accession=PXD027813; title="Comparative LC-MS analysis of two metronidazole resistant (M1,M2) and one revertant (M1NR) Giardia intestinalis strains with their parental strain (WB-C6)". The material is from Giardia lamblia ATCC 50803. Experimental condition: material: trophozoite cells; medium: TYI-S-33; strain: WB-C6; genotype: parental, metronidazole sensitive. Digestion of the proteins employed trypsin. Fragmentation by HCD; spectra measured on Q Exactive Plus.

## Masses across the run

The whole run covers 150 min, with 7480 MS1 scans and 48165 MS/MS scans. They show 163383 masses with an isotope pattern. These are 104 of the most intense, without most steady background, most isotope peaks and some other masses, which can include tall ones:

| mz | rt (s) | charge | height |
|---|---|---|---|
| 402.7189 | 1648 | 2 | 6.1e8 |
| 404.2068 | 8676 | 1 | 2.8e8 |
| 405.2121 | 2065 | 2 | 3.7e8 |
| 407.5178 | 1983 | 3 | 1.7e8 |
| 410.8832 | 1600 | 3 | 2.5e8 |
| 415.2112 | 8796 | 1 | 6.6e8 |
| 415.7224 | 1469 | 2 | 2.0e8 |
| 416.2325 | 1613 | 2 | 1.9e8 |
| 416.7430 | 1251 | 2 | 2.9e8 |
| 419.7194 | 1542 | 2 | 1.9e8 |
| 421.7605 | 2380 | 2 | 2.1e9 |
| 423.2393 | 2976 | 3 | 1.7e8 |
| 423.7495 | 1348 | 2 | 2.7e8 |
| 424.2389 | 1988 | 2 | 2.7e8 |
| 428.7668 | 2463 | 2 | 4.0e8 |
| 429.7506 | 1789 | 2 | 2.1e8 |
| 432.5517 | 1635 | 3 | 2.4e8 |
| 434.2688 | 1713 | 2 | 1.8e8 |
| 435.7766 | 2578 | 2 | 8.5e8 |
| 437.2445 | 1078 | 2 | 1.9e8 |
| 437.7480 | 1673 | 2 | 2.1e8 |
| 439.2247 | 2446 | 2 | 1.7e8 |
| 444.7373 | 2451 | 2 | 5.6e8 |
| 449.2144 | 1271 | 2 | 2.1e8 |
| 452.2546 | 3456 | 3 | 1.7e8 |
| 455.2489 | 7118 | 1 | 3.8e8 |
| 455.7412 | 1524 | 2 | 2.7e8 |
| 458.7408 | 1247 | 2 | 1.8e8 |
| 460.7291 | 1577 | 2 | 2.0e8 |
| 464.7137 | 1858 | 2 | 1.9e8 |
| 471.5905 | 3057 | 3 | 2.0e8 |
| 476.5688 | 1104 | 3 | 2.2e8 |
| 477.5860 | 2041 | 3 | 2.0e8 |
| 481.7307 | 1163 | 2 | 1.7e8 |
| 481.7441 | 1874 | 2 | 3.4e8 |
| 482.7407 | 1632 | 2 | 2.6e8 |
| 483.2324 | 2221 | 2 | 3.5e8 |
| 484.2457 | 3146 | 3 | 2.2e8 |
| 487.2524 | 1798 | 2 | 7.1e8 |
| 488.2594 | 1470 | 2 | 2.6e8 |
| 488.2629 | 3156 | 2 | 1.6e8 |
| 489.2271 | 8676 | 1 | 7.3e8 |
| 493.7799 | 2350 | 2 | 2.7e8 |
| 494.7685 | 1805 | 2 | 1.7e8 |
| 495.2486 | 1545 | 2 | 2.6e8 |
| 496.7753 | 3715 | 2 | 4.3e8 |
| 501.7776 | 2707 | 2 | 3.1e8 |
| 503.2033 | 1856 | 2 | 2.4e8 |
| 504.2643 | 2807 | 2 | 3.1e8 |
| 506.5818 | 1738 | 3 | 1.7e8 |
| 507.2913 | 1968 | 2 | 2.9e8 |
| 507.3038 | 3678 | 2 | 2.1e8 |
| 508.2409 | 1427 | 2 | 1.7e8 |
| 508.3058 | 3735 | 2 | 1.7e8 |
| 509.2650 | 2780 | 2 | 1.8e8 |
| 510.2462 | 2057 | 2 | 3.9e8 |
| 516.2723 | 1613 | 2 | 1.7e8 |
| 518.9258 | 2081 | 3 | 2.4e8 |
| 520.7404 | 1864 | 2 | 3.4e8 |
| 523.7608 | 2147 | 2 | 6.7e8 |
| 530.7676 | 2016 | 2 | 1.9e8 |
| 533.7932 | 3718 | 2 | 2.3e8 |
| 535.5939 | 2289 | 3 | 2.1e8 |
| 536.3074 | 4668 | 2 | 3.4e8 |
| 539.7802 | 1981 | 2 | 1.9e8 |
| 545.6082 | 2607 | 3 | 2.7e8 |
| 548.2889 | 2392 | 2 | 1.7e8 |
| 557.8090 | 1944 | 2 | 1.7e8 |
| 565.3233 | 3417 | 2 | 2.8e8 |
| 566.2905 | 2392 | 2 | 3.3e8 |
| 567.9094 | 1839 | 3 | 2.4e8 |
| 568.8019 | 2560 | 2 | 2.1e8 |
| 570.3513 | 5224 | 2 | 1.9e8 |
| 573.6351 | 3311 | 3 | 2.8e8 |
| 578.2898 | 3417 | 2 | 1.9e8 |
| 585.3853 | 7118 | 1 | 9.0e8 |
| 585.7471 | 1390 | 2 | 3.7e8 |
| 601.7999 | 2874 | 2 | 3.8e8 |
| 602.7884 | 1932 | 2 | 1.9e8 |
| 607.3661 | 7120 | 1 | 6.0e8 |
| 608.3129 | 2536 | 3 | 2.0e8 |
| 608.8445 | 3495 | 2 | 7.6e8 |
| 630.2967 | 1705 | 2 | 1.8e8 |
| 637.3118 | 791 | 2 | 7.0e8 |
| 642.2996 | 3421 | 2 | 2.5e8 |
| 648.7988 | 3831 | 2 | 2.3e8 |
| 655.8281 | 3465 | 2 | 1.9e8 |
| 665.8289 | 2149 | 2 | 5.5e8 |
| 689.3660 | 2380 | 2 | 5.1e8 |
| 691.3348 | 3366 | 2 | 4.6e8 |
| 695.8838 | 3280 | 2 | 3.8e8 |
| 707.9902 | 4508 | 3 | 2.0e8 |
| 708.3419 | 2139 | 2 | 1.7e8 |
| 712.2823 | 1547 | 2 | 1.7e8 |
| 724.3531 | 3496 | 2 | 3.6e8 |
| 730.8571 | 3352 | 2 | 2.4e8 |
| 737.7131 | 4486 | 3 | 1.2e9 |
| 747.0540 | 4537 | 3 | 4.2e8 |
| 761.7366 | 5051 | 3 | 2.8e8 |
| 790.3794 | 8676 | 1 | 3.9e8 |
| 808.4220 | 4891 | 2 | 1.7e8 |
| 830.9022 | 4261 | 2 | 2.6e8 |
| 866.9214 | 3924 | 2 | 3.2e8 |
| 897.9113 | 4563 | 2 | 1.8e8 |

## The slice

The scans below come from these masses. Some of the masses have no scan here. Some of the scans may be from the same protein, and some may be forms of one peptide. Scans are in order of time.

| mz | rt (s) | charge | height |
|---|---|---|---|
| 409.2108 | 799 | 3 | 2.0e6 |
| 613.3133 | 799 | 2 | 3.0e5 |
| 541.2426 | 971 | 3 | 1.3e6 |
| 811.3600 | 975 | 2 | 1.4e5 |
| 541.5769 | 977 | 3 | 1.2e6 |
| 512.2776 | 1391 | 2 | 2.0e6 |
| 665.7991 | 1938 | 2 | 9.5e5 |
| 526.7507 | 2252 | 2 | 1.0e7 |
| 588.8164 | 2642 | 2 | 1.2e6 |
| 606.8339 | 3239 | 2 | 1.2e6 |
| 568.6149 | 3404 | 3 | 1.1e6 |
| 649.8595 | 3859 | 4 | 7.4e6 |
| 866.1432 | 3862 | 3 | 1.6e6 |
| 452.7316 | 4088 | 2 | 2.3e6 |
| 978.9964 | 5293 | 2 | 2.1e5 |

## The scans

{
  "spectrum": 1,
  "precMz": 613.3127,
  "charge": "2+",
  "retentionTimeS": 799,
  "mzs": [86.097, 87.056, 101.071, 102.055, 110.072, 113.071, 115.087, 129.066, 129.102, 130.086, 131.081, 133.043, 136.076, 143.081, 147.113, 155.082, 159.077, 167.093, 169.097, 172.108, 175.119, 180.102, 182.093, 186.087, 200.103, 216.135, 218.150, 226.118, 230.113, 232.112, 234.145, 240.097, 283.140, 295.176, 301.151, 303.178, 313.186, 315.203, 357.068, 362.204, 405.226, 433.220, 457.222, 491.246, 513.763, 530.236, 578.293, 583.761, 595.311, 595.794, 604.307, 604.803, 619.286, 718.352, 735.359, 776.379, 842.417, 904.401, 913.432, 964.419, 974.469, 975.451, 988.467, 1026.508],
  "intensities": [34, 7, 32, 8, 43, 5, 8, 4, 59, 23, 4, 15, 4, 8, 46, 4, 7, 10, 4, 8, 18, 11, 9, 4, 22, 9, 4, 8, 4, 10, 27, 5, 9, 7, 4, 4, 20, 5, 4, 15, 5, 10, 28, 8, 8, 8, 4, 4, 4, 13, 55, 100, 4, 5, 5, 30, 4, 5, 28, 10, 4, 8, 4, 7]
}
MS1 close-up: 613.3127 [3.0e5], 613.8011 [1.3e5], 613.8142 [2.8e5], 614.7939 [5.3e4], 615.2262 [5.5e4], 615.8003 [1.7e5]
Possible peptides:
1. QALHGEVEGASK	0.99
Protein: Uncharacterized protein (GL50803_00114751, D3KHB8)
Annotation: imm. L/I 86.097, a1 101.071, imm. E 102.055, imm. H 110.072, int. GA 129.066, y1-H2O 129.102, y1-NH3 130.086, int. AS-CO 131.081, y1 147.113, int. AS 159.077, a2 172.108, b2-H2O 182.093, b2 200.103, y2-H2O 216.135, y2 234.145, b3-H2O 295.176, b3 313.186, y4 362.204, b4-NH3 433.220, y9++ 457.222, y5 491.246, y10++ 513.763, precursor-H2O++ 604.307, precursor-NH3++ 604.803, b6-NH3 619.286, b7-NH3 718.352, y8 776.379, y9 913.432, b10-H2O 974.469, b10-NH3 975.451

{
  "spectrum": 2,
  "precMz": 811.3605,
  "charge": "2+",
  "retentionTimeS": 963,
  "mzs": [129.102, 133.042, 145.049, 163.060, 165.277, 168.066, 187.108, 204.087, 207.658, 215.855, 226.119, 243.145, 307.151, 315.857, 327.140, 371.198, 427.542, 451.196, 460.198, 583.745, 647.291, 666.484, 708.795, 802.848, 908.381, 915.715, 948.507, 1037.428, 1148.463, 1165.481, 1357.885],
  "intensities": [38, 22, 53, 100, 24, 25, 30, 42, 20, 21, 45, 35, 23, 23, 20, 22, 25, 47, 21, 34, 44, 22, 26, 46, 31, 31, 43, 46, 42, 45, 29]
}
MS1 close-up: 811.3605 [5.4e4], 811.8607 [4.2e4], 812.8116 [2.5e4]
Possible peptides:
1. DVNKQEAEQESGC(+57.02)K	0.90
Protein: UBA-like domain-containing protein (GL50803_0012885, A8BU21)
Annotation: y1-H2O 129.102, imm. C(cam) 133.042, a2 187.108, y4 451.196, y11++ 647.291, precursor-NH3++ 802.848, y8 908.381, y9 1037.428, y10-NH3 1148.463, y10 1165.481

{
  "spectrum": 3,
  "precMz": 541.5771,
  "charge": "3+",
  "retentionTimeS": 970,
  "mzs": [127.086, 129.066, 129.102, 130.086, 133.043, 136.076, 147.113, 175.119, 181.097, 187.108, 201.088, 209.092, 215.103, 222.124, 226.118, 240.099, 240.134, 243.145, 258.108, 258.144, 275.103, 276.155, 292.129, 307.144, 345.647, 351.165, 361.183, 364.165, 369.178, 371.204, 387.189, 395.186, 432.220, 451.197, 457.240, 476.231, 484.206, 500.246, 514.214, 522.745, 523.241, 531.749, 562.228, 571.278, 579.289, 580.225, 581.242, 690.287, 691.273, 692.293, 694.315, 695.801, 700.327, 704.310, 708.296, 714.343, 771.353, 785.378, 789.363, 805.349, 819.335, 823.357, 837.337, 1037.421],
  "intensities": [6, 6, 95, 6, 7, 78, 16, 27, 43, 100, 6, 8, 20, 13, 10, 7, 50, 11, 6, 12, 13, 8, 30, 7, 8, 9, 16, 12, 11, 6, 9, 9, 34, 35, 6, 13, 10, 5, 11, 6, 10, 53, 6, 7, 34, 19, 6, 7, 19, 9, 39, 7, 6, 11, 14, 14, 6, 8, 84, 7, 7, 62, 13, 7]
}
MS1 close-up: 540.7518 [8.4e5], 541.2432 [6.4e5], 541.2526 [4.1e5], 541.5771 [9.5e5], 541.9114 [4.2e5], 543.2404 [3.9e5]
Possible peptides:
1. DVNKQEAEQESGC(+57.02)K at M+1	0.99
Protein: UBA-like domain-containing protein (GL50803_0012885, A8BU21)
Annotation: y1-H2O 129.102, y1-NH3 130.086, imm. C(cam) 133.043, y1 147.113, a2 187.108, b2 215.103, y2 307.144, y6-H2O++ 345.647, y3 364.165, int. NKQ 371.204, y4 451.197, b4 457.240, int. NKQE 500.246, y5-H2O 562.228, y6-H2O 690.287, y6-NH3 691.273, y12-NH3++ 695.801, y12++ 704.310, y6 708.296, b6 714.343, b7 785.378, y7-H2O 819.335, y7 837.337, y9 1037.421

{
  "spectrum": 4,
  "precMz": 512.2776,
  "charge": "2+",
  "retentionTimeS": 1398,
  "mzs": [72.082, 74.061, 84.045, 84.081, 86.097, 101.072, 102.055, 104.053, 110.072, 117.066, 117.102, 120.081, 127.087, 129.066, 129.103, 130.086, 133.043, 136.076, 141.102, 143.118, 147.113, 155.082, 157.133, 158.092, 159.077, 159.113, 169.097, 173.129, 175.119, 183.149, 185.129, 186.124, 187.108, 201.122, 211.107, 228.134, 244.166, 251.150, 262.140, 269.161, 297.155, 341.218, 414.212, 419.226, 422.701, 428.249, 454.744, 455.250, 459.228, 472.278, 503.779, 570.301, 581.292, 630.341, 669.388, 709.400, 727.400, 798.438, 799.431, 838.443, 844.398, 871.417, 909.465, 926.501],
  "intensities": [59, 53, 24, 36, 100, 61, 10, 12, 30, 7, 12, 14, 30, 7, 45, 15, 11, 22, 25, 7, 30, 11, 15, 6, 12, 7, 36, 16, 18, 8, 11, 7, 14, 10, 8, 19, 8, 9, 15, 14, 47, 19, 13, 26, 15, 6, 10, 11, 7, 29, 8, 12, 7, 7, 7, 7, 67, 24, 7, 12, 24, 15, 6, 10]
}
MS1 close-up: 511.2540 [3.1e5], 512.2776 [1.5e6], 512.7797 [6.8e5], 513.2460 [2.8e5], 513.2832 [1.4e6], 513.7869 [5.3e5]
Possible peptides:
1. PAQPSAPIDK	0.99
Protein: UBA-like domain-containing protein (GL50803_0012885, A8BU21)
Annotation: imm. Q-NH3 84.045, imm. K-NH3 84.081, imm. L/I 86.097, imm. Q 101.072, y1-H2O 129.103, y1-NH3 130.086, a2 141.102, y1 147.113, b2 169.097, y2 262.140, a3 269.161, b3 297.155, y8-H2O++ 419.226, y9-H2O++ 454.744, y4-NH3 455.250, y4 472.278, int. PSAPID 581.292, y6 630.341, y7 727.400, y9-NH3 909.465, y9 926.501

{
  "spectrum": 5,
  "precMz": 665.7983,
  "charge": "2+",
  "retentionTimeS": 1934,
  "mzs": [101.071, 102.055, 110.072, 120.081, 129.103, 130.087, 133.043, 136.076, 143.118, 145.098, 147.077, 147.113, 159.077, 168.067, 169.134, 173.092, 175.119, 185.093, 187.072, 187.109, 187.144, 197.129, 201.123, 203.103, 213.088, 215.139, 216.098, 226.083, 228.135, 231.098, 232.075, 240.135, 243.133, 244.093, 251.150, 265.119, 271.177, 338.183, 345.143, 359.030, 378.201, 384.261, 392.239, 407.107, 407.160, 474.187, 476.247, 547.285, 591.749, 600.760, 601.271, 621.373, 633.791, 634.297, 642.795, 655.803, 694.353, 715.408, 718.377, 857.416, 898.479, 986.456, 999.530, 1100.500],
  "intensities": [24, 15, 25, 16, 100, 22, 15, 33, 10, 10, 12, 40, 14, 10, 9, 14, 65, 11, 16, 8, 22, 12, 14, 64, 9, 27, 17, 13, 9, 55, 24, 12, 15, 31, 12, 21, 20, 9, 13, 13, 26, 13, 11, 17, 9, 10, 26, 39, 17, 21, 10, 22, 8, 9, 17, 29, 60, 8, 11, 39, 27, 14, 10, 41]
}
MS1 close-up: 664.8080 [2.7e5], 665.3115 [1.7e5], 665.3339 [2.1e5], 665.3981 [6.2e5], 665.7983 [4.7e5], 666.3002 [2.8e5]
Possible peptides:
1. TENEYFAGSGQK	0.99
Protein: UBA-like domain-containing protein (GL50803_0012885, A8BU21)
Annotation: imm. Q 101.071, imm. E 102.055, imm. F 120.081, y1-H2O 129.103, y1-NH3 130.087, imm. Y 136.076, y1 147.113, a2 203.103, b2-H2O 213.088, int. AGS 216.098, b2 231.098, b3 345.143, int. NEY 407.160, b4 474.187, y5 476.247, y6 547.285, y7 694.353, y8 857.416, y9 986.456, y10 1100.500

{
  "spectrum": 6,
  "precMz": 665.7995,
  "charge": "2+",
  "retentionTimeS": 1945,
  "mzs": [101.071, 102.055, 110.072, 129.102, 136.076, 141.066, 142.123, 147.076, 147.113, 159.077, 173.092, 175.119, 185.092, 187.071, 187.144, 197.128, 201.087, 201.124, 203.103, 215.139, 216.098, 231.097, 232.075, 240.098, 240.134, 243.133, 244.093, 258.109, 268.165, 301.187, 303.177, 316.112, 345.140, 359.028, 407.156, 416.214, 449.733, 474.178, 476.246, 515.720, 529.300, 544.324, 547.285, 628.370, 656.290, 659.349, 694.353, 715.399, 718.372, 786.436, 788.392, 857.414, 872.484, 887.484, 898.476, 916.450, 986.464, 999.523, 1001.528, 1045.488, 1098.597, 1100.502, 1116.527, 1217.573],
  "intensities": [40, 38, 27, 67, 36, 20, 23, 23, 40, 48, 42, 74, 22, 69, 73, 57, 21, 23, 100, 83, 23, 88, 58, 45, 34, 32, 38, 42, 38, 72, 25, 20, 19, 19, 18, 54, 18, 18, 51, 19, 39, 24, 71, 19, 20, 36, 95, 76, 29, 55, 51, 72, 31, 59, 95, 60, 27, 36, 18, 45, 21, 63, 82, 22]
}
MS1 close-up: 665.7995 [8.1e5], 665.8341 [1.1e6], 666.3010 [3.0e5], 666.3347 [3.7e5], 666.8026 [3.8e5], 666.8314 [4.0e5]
The same precursor as scan 5 and at about the same time. The peaks in common include scan 5's b3, y1, y5, y6, y7, y8, y9 and y10.
Possible peptides:
1. TENEYFAGSGQK	0.99
Protein: UBA-like domain-containing protein (GL50803_0012885, A8BU21)
Annotation: imm. Q 101.071, imm. E 102.055, y1-H2O 129.102, imm. Y 136.076, y1 147.113, a2 203.103, int. AGS 216.098, b2 231.097, b3 345.140, int. NEY 407.156, y5 476.246, y6 547.285, y7 694.353, y8 857.414, y9 986.464, y10 1100.502
Probably mixed in: GEEQTASVIDGPK (2+), giving b2 187.071, y3 301.187, b3 316.112, y4 416.214, y5 529.300, y6 628.370, y7 715.399, y8 786.436, y9 887.484

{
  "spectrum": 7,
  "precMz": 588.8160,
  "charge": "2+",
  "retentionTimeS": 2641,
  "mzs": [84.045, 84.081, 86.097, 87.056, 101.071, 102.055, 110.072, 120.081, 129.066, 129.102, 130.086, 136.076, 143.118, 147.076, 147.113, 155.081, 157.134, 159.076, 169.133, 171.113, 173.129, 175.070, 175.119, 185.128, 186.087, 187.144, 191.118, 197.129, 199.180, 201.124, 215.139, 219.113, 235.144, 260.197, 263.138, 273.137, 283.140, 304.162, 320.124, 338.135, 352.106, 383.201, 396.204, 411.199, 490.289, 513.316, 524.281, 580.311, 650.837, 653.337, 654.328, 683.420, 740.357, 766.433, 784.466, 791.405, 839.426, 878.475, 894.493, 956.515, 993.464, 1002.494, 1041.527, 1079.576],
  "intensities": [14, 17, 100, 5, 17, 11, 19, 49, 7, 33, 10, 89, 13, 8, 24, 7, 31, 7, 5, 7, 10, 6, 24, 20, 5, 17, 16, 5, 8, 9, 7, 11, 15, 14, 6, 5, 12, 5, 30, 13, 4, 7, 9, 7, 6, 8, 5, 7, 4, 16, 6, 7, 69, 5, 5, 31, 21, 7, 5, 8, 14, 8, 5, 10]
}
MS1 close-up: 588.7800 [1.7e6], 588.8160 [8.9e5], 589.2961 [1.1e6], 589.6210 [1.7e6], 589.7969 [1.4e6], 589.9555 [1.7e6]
Possible peptides:
1. PGQQIYTEIK	0.95
Protein: UBA-like domain-containing protein (GL50803_0012885, A8BU21)
Annotation: imm. E-H2O 84.045, imm. K-NH3 84.081, imm. L/I 86.097, imm. Q 101.071, imm. E 102.055, y1-H2O 129.102, y1-NH3 130.086, imm. Y 136.076, y1 147.113, b2 155.081, y2 260.197, b3 283.140, a4 383.201, b4 411.199, y4 490.289, b5 524.281, y6 766.433, y7 894.493, y9 1079.576

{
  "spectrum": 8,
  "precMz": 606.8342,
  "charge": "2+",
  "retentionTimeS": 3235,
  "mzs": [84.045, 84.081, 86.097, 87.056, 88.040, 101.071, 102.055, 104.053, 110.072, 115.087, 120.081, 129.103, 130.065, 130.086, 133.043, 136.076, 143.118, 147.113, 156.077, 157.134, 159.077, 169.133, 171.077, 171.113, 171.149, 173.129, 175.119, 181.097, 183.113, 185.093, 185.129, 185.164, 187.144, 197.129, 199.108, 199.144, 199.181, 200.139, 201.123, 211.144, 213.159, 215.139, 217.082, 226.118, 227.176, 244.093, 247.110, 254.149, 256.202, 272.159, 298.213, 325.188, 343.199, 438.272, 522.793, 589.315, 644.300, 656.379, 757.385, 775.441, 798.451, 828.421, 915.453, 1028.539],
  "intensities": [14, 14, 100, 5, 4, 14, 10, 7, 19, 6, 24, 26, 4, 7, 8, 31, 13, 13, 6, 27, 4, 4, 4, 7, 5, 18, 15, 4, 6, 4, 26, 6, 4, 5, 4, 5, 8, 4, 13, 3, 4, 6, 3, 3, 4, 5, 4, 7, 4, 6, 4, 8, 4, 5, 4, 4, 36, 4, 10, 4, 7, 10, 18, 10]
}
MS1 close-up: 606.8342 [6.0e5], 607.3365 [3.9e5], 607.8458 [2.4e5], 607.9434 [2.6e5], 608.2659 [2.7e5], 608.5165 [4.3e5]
Possible peptides:
1. AILSALPENER	0.99
Protein: UBA-like domain-containing protein (GL50803_0012885, A8BU21)
Annotation: imm. E-H2O 84.045, imm. L/I 86.097, imm. N 87.056, imm. E 102.055, a2 157.134, y1 175.119, b2 185.129, int. LSA-H2O 254.149, int. LSA 272.159, b3 298.213, b5-H2O 438.272, y5 644.300, y6 757.385, y7 828.421, y8 915.453, y9 1028.539

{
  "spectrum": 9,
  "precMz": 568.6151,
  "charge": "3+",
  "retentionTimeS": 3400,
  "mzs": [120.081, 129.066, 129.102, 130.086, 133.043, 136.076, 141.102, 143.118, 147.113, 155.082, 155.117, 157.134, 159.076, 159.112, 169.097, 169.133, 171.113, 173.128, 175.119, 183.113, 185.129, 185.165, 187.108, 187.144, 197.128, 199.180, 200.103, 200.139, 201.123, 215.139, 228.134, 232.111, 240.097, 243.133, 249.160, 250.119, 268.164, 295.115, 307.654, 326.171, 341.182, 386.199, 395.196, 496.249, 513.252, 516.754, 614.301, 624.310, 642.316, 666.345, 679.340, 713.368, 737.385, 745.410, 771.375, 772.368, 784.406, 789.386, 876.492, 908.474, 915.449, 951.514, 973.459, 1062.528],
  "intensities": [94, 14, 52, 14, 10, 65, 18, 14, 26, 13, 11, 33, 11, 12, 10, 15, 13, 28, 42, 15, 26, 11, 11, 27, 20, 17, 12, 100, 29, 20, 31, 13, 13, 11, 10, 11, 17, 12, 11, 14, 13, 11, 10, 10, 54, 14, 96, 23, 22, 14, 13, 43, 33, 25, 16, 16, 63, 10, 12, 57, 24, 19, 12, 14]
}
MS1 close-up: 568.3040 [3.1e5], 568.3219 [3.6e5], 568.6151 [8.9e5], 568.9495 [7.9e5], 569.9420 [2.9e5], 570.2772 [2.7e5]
Possible peptides:
1. QASVQQFMAVTGSGHR	0.99
Protein: UBA-like domain-containing protein (GL50803_0012885, A8BU21)
Annotation: imm. F 120.081, y1 175.119, b2 200.103, y6++ 307.654, b4 386.199, b5-H2O 496.249, y5 513.252, y6 614.301, b6-H2O 624.310, b6 642.316, y7 713.368, b7-H2O 771.375, b7-NH3 772.368, y8 784.406, b7 789.386, y9 915.449, b9-H2O 973.459

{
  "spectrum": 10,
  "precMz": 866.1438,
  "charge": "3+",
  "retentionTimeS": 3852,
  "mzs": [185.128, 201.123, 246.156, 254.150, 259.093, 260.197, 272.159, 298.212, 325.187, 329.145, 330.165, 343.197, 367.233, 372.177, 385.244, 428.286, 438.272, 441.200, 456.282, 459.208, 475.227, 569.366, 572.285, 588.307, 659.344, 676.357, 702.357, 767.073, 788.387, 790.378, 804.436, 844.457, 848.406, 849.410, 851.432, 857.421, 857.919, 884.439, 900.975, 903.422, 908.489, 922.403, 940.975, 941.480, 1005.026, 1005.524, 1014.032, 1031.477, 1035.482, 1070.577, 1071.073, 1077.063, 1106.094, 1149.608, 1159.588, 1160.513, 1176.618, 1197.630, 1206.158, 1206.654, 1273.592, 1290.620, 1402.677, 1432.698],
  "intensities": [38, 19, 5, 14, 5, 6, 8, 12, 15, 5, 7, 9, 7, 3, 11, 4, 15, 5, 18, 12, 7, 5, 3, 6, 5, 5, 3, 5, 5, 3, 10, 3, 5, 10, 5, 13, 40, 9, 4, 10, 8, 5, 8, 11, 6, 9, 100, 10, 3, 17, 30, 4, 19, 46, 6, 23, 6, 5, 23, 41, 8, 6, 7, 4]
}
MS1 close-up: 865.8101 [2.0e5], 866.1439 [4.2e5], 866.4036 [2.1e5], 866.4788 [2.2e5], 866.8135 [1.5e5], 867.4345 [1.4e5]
Possible peptides:
1. AILSALPENERPKPGQQIYTEIK at M+1	0.90
Protein: UBA-like domain-containing protein (GL50803_0012885, A8BU21)
Annotation: b2 185.128, int. LS 201.123, int. LSA-H2O 254.150, y2 260.197, int. LSA 272.159, b3 298.212, b4-H2O 367.233, b4 385.244, a5 428.286, b5-H2O 438.272, b5 456.282, b6 569.366, y21+++ 804.436, y15++ 900.975, y17-H2O++ 1005.026, y8-NH3 1005.524, y17++ 1014.032, y18++ 1070.577, y18++ iso1 1071.073, y19++ 1106.094, y20++ 1149.608, y10 1176.618, y21-NH3++ 1197.630, y21++ 1206.158, y21++ iso1 1206.654

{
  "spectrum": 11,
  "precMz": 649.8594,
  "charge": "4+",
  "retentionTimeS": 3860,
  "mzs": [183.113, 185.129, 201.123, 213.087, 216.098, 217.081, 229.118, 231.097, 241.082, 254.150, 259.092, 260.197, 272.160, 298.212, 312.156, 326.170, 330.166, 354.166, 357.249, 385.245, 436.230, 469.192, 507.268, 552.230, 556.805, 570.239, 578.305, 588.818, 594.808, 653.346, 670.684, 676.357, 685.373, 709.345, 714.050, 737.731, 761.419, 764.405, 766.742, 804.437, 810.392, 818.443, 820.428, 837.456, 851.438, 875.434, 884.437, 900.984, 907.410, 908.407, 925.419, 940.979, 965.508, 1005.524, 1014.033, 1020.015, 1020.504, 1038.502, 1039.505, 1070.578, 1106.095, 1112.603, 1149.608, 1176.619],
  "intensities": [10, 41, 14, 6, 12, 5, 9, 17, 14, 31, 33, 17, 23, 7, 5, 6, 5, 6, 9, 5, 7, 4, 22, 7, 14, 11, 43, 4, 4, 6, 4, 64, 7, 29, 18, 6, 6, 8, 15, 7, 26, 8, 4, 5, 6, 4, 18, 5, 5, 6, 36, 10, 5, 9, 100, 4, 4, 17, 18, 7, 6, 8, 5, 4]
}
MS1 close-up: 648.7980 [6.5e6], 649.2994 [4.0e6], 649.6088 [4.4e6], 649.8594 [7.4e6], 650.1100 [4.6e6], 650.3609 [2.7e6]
Possible peptides:
1. AILSALPENERPKPGQQIYTEIK at M+1	0.90
Protein: UBA-like domain-containing protein (GL50803_0012885, A8BU21)
Annotation: b2 185.129, int. LSA-H2O 254.150, y2 260.197, int. LSA 272.160, b3 298.212, a4 357.249, b4 385.245, y10++ 588.818, y5 653.346, y17+++ 676.357, y18+++ 714.050, y19+++ 737.731, y20+++ 766.742, y21+++ 804.437, y15++ 900.984, y16++ 965.508, y8-NH3 1005.524, y17++ 1014.033, y18++ 1070.578, y19++ 1106.095, y20++ 1149.608, y10 1176.619

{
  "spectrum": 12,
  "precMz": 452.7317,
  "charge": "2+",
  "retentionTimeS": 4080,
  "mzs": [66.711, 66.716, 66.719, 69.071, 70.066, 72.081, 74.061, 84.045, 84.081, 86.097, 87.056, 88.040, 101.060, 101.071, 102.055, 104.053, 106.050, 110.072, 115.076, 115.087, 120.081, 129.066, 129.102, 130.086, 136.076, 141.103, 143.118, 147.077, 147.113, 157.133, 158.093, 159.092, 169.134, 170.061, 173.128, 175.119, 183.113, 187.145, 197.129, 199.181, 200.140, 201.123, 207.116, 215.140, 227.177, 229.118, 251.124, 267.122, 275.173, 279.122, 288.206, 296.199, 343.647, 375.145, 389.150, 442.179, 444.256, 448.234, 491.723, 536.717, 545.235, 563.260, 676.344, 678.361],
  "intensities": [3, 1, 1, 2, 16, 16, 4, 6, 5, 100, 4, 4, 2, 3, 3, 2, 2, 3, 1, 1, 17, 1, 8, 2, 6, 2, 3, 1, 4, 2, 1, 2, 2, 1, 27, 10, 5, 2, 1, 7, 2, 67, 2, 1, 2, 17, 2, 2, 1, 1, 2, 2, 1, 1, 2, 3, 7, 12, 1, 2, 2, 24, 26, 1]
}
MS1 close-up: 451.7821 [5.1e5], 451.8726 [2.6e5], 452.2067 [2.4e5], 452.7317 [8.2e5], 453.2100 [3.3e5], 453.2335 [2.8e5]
Possible peptides:
1. DLIDC(+57.02)LR	0.98
Protein: UBA-like domain-containing protein (GL50803_0012885, A8BU21)
Annotation: imm. L/I 86.097, a1 88.040, y1-NH3 158.093, y1 175.119, int. LI-CO 199.181, a2 201.123, int. LI 227.177, b2 229.118, y2 288.206, int. IDC(+57.02) 389.150, y3 448.234, y4 563.260, y5 676.344

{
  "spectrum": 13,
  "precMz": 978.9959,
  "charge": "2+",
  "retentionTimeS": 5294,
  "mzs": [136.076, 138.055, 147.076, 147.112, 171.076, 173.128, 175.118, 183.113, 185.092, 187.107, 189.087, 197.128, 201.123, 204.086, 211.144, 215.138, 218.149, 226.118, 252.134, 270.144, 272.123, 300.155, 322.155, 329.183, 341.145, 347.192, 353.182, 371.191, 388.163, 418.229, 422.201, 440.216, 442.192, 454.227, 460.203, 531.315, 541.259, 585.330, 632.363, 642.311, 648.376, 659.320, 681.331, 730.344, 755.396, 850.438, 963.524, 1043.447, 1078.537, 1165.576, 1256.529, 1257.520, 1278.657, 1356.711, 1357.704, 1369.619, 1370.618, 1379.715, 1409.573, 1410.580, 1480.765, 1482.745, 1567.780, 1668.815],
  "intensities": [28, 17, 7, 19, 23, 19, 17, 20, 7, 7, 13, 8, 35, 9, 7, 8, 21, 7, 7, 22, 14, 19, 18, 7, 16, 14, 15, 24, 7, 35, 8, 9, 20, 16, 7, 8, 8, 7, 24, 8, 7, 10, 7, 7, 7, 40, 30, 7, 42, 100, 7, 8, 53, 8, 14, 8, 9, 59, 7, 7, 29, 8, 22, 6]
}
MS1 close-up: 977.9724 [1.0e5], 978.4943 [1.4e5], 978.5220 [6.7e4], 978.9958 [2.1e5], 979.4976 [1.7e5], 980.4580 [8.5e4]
Possible peptides:
1. VTSTSTTLSDISMTIAEAK at M+1	0.99
Protein: UBA-like domain-containing protein (GL50803_0012885, A8BU21)
Annotation: y1 147.112, int. TS-H2O 171.076, a2 173.128, b2-H2O 183.113, int. TS 189.087, int. TL-H2O 197.128, b2 201.123, int. TL 215.138, y2 218.149, b3-H2O 270.144, int. AEA 272.123, y3-H2O 329.183, y3 347.192, b4-H2O 371.191, y4 418.229, y5 531.315, y6 632.363, y8 850.438, y9 963.524, y10 1078.537, y11 1165.576, y12 1278.657, y13 1379.715, y14 1480.765, y15 1567.780, y16 1668.815

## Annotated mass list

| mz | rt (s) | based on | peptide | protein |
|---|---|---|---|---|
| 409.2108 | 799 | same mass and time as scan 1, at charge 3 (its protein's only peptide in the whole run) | QALHGEVEGASK | Uncharacterized protein (D3KHB8) (rests on one peptide) |
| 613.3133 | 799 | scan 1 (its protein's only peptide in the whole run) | QALHGEVEGASK | Uncharacterized protein (D3KHB8) (rests on one peptide) |
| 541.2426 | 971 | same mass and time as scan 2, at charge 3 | DVNKQEAEQESGC(+57.02)K | UBA-like domain-containing protein (A8BU21) |
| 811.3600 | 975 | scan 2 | DVNKQEAEQESGC(+57.02)K | UBA-like domain-containing protein (A8BU21) |
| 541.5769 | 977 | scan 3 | DVNKQEAEQESGC(+57.02)K at M+1 | UBA-like domain-containing protein (A8BU21) |
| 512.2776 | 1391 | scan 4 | PAQPSAPIDK | UBA-like domain-containing protein (A8BU21) |
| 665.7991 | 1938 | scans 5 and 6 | TENEYFAGSGQK | UBA-like domain-containing protein (A8BU21) |
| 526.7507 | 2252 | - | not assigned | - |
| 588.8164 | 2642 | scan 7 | PGQQIYTEIK | UBA-like domain-containing protein (A8BU21) |
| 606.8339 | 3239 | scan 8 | AILSALPENER | UBA-like domain-containing protein (A8BU21) |
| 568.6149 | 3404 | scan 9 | QASVQQFMAVTGSGHR | UBA-like domain-containing protein (A8BU21) |
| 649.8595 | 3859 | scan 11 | AILSALPENERPKPGQQIYTEIK at M+1 | UBA-like domain-containing protein (A8BU21) |
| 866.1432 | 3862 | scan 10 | AILSALPENERPKPGQQIYTEIK at M+1 | UBA-like domain-containing protein (A8BU21) |
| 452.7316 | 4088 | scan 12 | DLIDC(+57.02)LR | UBA-like domain-containing protein (A8BU21) |
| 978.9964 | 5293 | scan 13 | VTSTSTTLSDISMTIAEAK at M+1 | UBA-like domain-containing protein (A8BU21) |

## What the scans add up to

- Scans 2, 3, 4, 5, 6, 7, 8, 9, 10, 11, 12 and 13: 9 peptides of UBA-like domain-containing protein (GL50803_0012885, A8BU21). These scans cover residues 3-18, 100-109, 156-167, 178-191, 233-255, 347-353 and 369-387 of its 398 residues.